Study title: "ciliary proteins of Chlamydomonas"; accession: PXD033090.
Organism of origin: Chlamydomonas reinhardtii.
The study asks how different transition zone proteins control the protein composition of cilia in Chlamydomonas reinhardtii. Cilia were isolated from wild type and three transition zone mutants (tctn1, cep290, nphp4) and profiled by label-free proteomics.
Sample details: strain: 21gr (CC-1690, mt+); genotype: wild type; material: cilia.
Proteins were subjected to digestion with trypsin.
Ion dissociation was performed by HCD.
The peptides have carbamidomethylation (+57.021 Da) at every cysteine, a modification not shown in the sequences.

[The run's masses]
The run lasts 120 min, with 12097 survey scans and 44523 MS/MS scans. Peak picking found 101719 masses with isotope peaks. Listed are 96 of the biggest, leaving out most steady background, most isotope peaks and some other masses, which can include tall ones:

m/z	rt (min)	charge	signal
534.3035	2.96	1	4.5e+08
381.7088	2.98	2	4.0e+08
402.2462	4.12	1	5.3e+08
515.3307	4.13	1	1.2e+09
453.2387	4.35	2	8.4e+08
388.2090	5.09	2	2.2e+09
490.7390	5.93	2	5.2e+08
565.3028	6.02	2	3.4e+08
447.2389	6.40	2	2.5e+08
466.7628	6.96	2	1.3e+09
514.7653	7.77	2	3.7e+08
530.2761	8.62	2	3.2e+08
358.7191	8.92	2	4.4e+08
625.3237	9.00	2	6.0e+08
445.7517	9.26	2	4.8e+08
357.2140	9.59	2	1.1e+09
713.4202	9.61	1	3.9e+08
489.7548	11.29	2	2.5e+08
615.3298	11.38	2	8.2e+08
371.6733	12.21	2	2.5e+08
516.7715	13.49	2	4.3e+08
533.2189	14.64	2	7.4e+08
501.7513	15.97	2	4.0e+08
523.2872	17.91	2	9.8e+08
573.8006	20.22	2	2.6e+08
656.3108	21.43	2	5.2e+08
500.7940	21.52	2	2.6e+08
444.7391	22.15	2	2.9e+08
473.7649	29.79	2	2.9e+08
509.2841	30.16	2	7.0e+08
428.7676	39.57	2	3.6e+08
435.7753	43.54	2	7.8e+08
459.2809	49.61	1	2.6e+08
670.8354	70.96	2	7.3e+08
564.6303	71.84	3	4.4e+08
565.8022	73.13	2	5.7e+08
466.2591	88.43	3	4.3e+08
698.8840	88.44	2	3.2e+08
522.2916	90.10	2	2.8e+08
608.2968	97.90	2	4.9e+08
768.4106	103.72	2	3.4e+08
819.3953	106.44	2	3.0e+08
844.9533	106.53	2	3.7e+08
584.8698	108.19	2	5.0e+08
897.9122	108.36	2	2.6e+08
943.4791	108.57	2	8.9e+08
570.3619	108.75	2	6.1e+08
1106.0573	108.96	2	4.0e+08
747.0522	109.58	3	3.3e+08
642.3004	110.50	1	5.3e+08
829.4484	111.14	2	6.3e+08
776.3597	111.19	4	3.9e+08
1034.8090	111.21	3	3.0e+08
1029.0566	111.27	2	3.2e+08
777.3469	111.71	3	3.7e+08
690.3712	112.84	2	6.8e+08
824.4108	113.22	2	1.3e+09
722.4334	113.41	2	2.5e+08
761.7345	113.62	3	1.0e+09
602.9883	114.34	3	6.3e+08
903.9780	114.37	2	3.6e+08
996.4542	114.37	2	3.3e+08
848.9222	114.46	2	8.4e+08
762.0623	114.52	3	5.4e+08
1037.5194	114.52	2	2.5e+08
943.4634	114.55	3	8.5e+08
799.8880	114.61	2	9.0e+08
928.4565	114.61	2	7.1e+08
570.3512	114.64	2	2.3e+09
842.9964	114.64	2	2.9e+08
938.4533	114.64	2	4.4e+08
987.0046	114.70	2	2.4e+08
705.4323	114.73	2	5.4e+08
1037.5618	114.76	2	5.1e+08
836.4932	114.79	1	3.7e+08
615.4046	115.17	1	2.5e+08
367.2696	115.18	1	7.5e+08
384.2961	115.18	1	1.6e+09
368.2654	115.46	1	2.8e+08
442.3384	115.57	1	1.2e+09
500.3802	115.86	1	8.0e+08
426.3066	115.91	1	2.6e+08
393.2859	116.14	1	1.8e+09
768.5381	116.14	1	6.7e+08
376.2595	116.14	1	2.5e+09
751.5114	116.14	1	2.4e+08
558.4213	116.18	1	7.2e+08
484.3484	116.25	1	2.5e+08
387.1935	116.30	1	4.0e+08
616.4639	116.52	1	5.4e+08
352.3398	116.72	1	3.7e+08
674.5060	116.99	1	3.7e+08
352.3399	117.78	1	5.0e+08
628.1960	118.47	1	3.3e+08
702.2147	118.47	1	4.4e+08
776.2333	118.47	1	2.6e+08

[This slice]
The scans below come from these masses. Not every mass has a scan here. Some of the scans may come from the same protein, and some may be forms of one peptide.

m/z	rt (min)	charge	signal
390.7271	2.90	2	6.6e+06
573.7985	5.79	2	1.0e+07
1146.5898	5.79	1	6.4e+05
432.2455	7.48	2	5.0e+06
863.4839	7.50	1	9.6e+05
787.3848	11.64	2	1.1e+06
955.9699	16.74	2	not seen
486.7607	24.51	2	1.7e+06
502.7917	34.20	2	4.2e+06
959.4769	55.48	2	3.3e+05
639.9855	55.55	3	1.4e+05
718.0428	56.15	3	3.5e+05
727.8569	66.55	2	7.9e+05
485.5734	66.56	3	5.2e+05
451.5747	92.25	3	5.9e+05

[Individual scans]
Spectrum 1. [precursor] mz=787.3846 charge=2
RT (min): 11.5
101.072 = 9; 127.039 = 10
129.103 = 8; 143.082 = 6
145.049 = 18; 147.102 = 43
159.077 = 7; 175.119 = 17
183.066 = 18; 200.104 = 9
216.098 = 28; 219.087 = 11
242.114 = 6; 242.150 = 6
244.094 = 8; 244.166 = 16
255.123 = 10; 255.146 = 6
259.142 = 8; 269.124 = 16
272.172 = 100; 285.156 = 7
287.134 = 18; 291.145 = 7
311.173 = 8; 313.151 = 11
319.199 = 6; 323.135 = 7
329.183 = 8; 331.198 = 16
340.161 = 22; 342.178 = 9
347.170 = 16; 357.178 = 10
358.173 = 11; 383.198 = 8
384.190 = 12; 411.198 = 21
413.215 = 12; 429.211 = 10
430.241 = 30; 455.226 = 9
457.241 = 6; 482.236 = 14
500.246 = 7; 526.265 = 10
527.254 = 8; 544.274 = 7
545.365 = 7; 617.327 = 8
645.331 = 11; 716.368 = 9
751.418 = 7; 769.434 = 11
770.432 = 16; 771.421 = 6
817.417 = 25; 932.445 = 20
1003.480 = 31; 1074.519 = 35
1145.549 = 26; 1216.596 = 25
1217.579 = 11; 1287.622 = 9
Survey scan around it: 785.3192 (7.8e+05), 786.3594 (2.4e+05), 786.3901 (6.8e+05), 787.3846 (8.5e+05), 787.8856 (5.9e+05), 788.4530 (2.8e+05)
Labelled peaks:
  175.119 y1 +R
  430.241 y4 +PAS
  645.331 y6 +SQ
  716.368 y7 +A
  817.417 y8 +T
  932.445 y9 +D
  1003.480 y10 +A
  1074.519 y11 +A
  1145.549 y12 +A
  1216.596 y13 +A
  1287.622 y14 +A
  159.077 b2 +SA
  216.098 b3 +G
  287.134 b4 +A
  358.173 b5 +A
  429.211 b6 +A
  500.246 b7 +A
  413.215 y4-17
  269.124 b4-18
  340.161 b5-18
  411.198 b6-18
  482.236 b7-18
  259.142 a4
  143.082 AA internal
  200.104 AGA internal
  285.156 AAAA internal
  313.151 SQP internal
  384.190 ASQP internal
  101.072 imm(Q)
Candidate: SAGAAAAAADTASQPASR [0.99]
Source protein: Uncharacterized protein (CHLRE_01g019900v5, A0A2K3E5Z8)

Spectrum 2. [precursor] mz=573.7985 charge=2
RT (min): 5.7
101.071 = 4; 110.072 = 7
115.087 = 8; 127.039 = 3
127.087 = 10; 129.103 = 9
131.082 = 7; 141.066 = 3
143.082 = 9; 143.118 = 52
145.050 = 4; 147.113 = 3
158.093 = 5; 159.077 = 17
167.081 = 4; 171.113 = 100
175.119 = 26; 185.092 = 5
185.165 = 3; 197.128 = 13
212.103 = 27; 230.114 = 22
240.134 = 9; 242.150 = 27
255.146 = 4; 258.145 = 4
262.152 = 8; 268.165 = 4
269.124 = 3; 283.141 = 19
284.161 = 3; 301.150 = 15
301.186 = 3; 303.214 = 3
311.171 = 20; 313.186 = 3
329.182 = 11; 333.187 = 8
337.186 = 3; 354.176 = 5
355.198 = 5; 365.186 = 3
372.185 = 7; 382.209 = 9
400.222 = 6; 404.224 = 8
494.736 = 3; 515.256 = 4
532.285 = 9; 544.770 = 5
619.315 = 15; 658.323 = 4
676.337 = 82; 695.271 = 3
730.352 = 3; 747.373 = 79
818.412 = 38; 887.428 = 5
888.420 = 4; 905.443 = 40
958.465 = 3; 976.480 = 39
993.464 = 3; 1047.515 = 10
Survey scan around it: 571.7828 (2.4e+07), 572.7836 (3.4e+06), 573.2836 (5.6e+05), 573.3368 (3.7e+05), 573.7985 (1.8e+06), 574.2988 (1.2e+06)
Labelled peaks:
  175.119 y1 +R
  262.152 y2 +S
  333.187 y3 +A
  404.224 y4 +A
  532.285 y5 +Q
  619.315 y6 +S
  676.337 y7 +G
  747.373 y8 +A
  818.412 y9 +A
  905.443 y10 +S
  976.480 y11 +A
  1047.515 y12 +A
  171.113 b2 +VA
  242.150 b3 +A
  329.182 b4 +S
  400.222 b5 +A
  158.093 y1-17
  515.256 y5-17
  658.323 y7-18
  730.352 y8-17
  365.186 y8-18^2
  887.428 y10-18
  888.420 y10-17
  958.465 y11-18
  311.171 b4-18
  382.209 b5-18
  143.118 a2
  301.186 a4
  115.087 AA-28 internal
  131.082 AS-28 internal
  141.066 AS-18 internal
  143.082 AA internal
  159.077 AS internal
  212.103 AAS-18 internal
  230.114 AAS internal
  301.150 AASA internal
  101.071 imm(Q)
Candidate: VAASAAGSQAASR [0.99]
Source protein: Uncharacterized protein (CHLRE_01g019900v5, A0A2K3E5Z8)

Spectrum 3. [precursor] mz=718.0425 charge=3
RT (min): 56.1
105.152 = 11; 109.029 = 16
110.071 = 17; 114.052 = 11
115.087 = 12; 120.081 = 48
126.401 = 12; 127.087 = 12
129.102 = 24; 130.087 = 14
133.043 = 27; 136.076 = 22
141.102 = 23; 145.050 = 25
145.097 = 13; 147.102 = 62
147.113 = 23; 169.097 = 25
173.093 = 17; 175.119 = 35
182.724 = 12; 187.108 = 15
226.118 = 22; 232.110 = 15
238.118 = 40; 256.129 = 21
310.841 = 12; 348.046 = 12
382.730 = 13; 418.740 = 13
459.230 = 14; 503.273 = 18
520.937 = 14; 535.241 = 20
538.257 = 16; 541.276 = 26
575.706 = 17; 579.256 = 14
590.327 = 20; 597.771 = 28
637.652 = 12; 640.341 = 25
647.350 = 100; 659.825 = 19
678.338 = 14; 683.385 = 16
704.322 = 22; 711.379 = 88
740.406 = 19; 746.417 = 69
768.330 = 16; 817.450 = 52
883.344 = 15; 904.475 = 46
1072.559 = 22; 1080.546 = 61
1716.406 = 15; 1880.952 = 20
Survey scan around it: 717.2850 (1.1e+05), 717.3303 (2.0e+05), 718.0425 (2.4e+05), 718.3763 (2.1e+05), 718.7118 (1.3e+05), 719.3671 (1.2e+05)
Labelled peaks:
  175.119 y1 +R
  590.327 y6
  647.350 y7 +G
  746.417 y8 +V
  817.450 y9 +A
  904.475 y10 +S
  541.276 b5
  640.341 b6 +V
  711.379 b7 +A
  1080.546 b12
  659.825 b15-17^2
  683.385 a7
  226.118 GPA internal
  238.118 APS-18 internal
  256.129 APS internal
Candidate: RAPSEVAPASGGPASAVGSAAVSR [0.90]
Source protein: Uncharacterized protein (CHLRE_01g019900v5, A0A2K3E5Z8)

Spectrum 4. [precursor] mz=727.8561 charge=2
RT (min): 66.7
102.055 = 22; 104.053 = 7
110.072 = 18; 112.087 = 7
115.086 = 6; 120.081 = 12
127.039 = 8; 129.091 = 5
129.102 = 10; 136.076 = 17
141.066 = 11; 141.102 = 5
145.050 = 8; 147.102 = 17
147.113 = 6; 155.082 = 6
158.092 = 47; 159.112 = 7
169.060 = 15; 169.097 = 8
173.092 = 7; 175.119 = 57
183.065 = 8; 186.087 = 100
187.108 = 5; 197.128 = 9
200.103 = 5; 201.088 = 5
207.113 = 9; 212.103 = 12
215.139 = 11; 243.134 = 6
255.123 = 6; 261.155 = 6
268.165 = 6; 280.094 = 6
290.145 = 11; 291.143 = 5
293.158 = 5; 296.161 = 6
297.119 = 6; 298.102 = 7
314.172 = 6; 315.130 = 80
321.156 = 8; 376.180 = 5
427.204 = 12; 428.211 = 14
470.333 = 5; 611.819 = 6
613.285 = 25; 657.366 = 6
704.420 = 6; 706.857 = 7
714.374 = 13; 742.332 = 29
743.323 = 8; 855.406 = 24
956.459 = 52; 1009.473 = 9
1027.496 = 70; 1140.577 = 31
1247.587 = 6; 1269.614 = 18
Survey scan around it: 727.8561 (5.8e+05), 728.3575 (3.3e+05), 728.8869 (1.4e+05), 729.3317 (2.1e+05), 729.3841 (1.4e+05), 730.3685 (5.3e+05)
Labelled peaks:
  175.119 y1 +R
  290.145 y2 +D
  427.204 y3 +H
  613.285 y4 +W
  742.332 y5 +E
  855.406 y6 +I
  956.459 y7 +T
  1027.496 y8 +A
  1140.577 y9 +L
  1269.614 y10 +E
  186.087 b2 +NA
  315.130 b3 +E
  428.211 b4 +L
  1009.473 y8-18
  169.060 b2-17
  297.119 b3-18
  298.102 b3-17
  158.092 a2
  155.082 AT-18 internal
  173.092 AT internal
  197.128 TI-18 internal
  201.088 AE internal
  215.139 TI internal
  243.134 EL internal
  296.161 AEL-18 internal
  314.172 AEL internal
  102.055 imm(E)
  110.072 imm(H)
  112.087 imm(R-17)
Candidate: NAELATIEWHDR [0.99]
Source protein: Uncharacterized protein (CHLRE_01g019900v5, A0A2K3E5Z8)

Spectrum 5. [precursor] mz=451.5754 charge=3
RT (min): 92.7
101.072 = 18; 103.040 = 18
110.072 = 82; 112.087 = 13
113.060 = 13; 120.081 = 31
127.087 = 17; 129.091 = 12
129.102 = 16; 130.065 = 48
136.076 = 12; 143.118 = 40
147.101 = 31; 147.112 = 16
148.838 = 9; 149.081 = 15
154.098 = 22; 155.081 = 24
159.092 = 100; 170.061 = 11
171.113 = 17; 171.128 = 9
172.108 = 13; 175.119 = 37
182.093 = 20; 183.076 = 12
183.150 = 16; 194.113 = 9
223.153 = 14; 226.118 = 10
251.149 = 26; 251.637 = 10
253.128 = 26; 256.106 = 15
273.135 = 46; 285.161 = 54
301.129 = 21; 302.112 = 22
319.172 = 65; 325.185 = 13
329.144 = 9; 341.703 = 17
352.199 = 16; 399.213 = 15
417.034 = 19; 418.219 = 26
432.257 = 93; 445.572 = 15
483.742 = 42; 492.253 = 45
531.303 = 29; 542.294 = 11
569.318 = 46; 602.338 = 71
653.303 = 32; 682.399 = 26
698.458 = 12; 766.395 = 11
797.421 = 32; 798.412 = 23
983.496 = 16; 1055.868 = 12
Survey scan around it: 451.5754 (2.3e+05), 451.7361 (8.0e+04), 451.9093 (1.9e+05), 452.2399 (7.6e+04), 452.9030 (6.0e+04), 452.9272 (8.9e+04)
Labelled peaks:
  175.119 y1 +R
  319.172 y3 +GS
  432.257 y4 +L
  569.318 y5 +H
  285.161 y5^2
  682.399 y6 +L
  341.703 y6^2
  797.421 y7 +D
  399.213 y7^2
  983.496 y8 +W
  492.253 y8^2
  483.742 y8-17^2
  182.093 b2-18
  183.076 b2-17
  253.128 b3-18
  352.199 b4-18
  653.303 b6-18
  766.395 b7-18
  101.072 a1
  172.108 a2
  445.572 parent-18^3
  143.118 AV-28 internal
  171.113 AV internal
  223.153 LH-28 internal
  251.149 LH internal
  302.112 WD internal
  110.072 imm(H)
  112.087 imm(R-17)
  159.092 imm(W)
Candidate: QAAVWDLHLGSR [0.99]
Source protein: Uncharacterized protein (CHLRE_01g019900v5, A0A2K3E5Z8)

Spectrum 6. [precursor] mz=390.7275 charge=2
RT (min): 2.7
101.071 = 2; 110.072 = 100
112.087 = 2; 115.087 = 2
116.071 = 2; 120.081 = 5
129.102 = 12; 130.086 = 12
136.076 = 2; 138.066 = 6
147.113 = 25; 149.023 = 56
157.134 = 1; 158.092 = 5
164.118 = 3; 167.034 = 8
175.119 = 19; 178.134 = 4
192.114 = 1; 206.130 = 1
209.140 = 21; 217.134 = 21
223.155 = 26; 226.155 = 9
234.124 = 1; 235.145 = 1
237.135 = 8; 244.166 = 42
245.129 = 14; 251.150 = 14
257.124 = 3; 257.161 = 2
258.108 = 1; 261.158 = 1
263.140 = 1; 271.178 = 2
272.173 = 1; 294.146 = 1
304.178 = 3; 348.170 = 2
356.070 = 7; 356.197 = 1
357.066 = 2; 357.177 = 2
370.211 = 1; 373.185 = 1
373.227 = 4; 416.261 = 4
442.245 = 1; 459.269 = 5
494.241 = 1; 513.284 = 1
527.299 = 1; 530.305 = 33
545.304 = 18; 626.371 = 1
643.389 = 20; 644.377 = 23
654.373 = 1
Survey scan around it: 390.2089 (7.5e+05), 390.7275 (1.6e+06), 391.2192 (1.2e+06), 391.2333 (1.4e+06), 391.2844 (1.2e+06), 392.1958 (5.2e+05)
Labelled peaks:
  175.119 y1 +R
  459.269 y4 +GQV
  530.305 y5 +A
  643.389 y6 +L
  251.150 b2 +HL
  158.092 y1-17
  257.161 y2-17
  442.245 y4-17
  304.178 b3-18
  245.129 b5-18^2
  223.155 a2
  257.124 AGQ internal
  370.211 LAGQ internal
  101.071 imm(Q)
  110.072 imm(H)
  112.087 imm(R-17)
Candidate: HLAGQVR [0.80]
Source protein: Uncharacterized protein (CHLRE_01g019900v5, A0A2K3E5Z8), if the peptide is right

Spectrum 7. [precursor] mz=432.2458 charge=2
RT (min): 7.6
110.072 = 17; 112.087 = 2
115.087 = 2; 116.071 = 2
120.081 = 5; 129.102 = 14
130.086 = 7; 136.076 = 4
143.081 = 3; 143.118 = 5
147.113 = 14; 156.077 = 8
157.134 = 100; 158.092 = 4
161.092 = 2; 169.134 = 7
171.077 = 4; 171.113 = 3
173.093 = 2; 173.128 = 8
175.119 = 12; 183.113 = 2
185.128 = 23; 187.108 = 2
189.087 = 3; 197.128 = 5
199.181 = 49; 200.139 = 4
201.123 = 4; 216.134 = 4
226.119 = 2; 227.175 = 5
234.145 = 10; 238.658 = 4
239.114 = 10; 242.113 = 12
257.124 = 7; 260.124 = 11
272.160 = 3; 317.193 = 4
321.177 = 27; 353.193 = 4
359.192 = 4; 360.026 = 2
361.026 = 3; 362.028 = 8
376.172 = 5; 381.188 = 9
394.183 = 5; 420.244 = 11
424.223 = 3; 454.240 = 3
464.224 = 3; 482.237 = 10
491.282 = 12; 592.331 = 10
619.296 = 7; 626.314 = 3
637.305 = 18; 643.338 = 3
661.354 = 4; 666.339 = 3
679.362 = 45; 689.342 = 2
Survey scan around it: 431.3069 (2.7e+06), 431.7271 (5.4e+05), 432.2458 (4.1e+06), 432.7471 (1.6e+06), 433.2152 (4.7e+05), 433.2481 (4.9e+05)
Labelled peaks:
  147.113 y1 +K
  234.145 y2 +S
  321.177 y3 +S
  420.244 y4 +V
  491.282 y5 +A
  592.331 y6 +T
  679.362 y7 +S
  185.128 b2 +AL
  272.160 b3 +S
  129.102 y1-18
  130.086 y1-17
  216.134 y2-18
  661.354 y7-18
  157.134 a2
  143.118 AV-28 internal
  161.092 ST-28 internal
  171.077 ST-18 internal
  171.113 AV internal
  173.093 TA internal
  173.128 LS-28 internal
  183.113 LS-18 internal
  187.108 VS internal
  189.087 ST internal
  201.123 LS internal
  242.113 STA-18 internal
  260.124 STA internal
  359.192 STAV internal
Candidate: ALSTAVSSK [0.99]
Source protein: Uncharacterized protein (CHLRE_01g019900v5, A0A2K3E5Z8)

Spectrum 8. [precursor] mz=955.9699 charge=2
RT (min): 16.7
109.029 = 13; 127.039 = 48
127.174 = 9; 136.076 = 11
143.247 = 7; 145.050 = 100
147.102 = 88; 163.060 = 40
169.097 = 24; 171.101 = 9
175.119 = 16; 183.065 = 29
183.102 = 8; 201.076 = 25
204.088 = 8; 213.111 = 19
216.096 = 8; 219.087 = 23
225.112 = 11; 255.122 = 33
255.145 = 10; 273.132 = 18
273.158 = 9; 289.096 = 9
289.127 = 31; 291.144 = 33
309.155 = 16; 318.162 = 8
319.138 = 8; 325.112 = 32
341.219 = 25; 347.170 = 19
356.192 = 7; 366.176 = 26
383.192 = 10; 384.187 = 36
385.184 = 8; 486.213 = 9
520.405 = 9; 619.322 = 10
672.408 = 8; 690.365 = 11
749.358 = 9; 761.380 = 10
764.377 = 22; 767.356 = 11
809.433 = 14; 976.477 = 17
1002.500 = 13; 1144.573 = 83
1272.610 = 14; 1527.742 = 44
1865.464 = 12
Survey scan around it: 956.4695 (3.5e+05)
Labelled peaks:
  175.119 y1 +R
  619.322 y6
  690.365 y7 +A
  761.380 y8 +A
  976.477 y10 +SQ
  1144.573 y12 +PA
  1272.610 y13 +Q
  1527.742 y16 +PAS
  764.377 y16^2
  169.097 b2 +PA
  384.187 b4 +SQ
  767.356 b8
  366.176 b4-18
  749.358 b8-18
  356.192 a4
Candidate: PASQPASQPASQAASQAASR [0.90]
Source protein: Uncharacterized protein (CHLRE_01g019900v5, A0A2K3E5Z8)

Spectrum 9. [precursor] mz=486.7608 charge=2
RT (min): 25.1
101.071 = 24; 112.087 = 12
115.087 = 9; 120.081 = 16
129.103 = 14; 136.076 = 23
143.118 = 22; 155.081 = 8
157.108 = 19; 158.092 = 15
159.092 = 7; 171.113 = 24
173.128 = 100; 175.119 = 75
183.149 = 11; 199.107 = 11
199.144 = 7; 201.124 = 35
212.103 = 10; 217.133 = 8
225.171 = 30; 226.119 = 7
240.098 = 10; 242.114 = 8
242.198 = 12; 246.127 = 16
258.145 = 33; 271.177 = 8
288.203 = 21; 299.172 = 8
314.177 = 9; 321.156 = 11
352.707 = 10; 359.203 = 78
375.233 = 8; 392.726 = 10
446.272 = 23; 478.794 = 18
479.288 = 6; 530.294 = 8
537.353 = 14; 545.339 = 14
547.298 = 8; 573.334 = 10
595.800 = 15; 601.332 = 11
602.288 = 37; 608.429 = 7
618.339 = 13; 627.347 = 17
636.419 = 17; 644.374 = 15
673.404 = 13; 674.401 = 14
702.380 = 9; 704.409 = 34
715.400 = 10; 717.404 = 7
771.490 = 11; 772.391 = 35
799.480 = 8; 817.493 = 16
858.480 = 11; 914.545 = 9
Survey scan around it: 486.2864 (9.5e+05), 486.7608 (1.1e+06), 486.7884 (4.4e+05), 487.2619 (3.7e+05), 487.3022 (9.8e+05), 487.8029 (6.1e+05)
Labelled peaks:
  175.119 y1 +R
  359.203 y3 +PS
  602.288 y6 +GAD
  772.391 y8 +GL
  201.124 b2 +SL
  258.145 b3 +G
  157.108 y1-18
  158.092 y1-17
  173.128 a2
  112.087 imm(R-17)
Candidate: SLGLGADPSR [0.98]
Source protein: Uncharacterized protein (CHLRE_01g019900v5, A0A2K3E5Z8)
Probable co-eluting peptide: LGQQVASLR, 2+, precursor 486.29. Ions: b2 171.113, y2 288.203, b3 299.172, y3 375.233, y4 446.272, y5 545.339, y8 858.480

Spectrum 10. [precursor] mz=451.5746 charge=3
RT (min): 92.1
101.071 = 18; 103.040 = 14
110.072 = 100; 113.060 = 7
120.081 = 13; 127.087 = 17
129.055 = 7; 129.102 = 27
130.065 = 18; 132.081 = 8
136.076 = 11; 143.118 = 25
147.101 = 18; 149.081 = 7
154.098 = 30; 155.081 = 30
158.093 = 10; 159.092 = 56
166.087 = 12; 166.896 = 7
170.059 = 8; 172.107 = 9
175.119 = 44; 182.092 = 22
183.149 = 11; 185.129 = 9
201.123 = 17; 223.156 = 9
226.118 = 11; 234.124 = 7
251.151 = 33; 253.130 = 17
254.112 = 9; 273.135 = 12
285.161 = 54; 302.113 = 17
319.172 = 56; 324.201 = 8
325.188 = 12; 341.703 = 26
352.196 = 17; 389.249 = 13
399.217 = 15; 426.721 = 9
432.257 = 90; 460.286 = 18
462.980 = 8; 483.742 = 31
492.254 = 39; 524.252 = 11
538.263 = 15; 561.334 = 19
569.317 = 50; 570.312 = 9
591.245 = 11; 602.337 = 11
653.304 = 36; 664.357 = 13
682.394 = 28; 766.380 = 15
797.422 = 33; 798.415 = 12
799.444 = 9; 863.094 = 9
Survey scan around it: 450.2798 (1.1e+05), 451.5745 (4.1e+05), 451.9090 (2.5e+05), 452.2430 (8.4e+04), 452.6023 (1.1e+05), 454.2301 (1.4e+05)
Same precursor as scan 5. Shared peaks include scan 5's y4, y5, y5^2, y6, y6^2, y7, y7^2 and y8^2.
Labelled peaks:
  175.119 y1 +R
  319.172 y3 +GS
  432.257 y4 +L
  569.317 y5 +H
  285.161 y5^2
  682.394 y6 +L
  341.703 y6^2
  797.422 y7 +D
  399.217 y7^2
  492.254 y8^2 +W
  158.093 y1-17
  483.742 y8-17^2
  182.092 b2-18
  253.130 b3-18
  254.112 b3-17
  352.196 b4-18
  653.304 b6-18
  766.380 b7-18
  101.071 a1
  172.107 a2
  223.156 LH-28 internal
  251.151 LH internal
  302.113 WD internal
  110.072 imm(H)
  159.092 imm(W)
Candidate: QAAVWDLHLGSR [0.99]
Source protein: Uncharacterized protein (CHLRE_01g019900v5, A0A2K3E5Z8)

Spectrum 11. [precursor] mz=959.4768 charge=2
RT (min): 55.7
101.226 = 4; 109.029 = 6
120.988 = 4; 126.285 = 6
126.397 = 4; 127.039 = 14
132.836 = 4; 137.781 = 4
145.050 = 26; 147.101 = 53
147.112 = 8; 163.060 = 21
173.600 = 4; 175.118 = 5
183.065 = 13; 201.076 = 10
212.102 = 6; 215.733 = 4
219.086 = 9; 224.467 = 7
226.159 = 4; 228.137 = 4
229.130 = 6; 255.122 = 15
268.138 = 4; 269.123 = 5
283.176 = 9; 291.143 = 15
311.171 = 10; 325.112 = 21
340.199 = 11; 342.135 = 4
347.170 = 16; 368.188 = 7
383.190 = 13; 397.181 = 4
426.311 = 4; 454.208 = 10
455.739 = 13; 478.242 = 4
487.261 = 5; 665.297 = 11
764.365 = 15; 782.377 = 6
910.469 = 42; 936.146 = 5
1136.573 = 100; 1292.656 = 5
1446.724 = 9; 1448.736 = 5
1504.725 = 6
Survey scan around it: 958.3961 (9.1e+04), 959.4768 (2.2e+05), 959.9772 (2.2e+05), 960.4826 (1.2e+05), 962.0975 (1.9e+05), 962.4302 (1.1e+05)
Labelled peaks:
  175.118 y1 +R
  487.261 y5
  910.469 y10
  1136.573 y12 +PE
  1292.656 y14 +GV
  1446.724 y16 +PG
  782.377 b11
  269.123 b4-18
  397.181 b6-18
  454.208 b7-18
  665.297 b10-18
  764.365 b11-18
  212.102 GPG internal
  311.171 PGGV internal
  383.190 GVPE internal
Candidate: SAGAGAGPGGVPEPPASAGPASR [0.90]
Source protein: Uncharacterized protein (CHLRE_01g019900v5, A0A2K3E5Z8)

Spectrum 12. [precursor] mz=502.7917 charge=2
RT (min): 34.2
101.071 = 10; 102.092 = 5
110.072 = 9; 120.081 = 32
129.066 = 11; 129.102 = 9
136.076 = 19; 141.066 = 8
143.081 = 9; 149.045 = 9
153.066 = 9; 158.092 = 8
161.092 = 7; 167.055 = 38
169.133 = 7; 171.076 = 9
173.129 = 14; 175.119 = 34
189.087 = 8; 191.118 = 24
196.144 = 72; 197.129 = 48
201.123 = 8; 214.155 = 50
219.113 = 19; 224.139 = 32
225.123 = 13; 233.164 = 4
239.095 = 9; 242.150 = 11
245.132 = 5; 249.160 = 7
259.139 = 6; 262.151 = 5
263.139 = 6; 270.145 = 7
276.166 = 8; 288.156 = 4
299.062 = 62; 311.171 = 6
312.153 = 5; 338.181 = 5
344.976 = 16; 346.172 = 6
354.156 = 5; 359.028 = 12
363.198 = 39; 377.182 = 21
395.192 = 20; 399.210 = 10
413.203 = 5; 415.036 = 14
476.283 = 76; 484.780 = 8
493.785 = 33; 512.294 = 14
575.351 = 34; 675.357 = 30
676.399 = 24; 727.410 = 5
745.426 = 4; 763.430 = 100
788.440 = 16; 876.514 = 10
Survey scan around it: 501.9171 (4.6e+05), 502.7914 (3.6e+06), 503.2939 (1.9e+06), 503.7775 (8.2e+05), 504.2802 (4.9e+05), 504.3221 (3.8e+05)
Labelled peaks:
  175.119 y1 +R
  276.166 y2 +T
  363.198 y3 +S
  476.283 y4 +L
  575.351 y5 +V
  676.399 y6 +T
  763.430 y7 +S
  876.514 y8 +L
  242.150 b2 +QL
  158.092 y1-17
  259.139 y2-17
  346.172 y3-17
  745.426 y7-18
  224.139 b2-18
  225.123 b2-17
  311.171 b3-18
  312.153 b3-17
  413.203 b4-17
  101.071 a1
  214.155 a2
  493.785 parent-18^2
  161.092 ST-28 internal
  171.076 ST-18 internal
  173.129 LS-28 internal
  189.087 ST internal
  201.123 LS internal
  270.145 STV-18 internal
  288.156 STV internal
Candidate: QLSTVLSTR [0.99]
Source protein: Uncharacterized protein (CHLRE_01g019900v5, A0A2K3E5Z8)

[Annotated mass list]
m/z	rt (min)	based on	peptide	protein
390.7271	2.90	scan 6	HLAGQVR (uncertain)	Uncharacterized protein (A0A2K3E5Z8), if the peptide is right
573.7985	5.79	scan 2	VAASAAGSQAASR	Uncharacterized protein (A0A2K3E5Z8)
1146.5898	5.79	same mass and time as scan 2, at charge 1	VAASAAGSQAASR	Uncharacterized protein (A0A2K3E5Z8)
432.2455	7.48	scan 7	ALSTAVSSK	Uncharacterized protein (A0A2K3E5Z8)
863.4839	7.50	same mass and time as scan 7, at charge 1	ALSTAVSSK	Uncharacterized protein (A0A2K3E5Z8)
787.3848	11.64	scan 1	SAGAAAAAADTASQPASR	Uncharacterized protein (A0A2K3E5Z8)
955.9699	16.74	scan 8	PASQPASQPASQAASQAASR	Uncharacterized protein (A0A2K3E5Z8)
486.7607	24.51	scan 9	SLGLGADPSR	Uncharacterized protein (A0A2K3E5Z8)
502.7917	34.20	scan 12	QLSTVLSTR	Uncharacterized protein (A0A2K3E5Z8)
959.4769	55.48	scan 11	SAGAGAGPGGVPEPPASAGPASR	Uncharacterized protein (A0A2K3E5Z8)
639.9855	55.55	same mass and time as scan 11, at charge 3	SAGAGAGPGGVPEPPASAGPASR	Uncharacterized protein (A0A2K3E5Z8)
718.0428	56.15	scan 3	RAPSEVAPASGGPASAVGSAAVSR	Uncharacterized protein (A0A2K3E5Z8)
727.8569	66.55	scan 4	NAELATIEWHDR	Uncharacterized protein (A0A2K3E5Z8)
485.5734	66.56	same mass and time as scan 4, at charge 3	NAELATIEWHDR	Uncharacterized protein (A0A2K3E5Z8)
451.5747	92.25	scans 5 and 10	QAAVWDLHLGSR	Uncharacterized protein (A0A2K3E5Z8)

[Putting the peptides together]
- Scans 1, 2, 3, 4, 5, 7, 8, 9, 10, 11 and 12: 10 peptides of Uncharacterized protein (CHLRE_01g019900v5, A0A2K3E5Z8). These scans cover residues 244-266, 288-300, 305-328, 352-389, 499-507, 518-536, 662-673 and 685-696 of its 799 residues. Scan 6 may belong here too.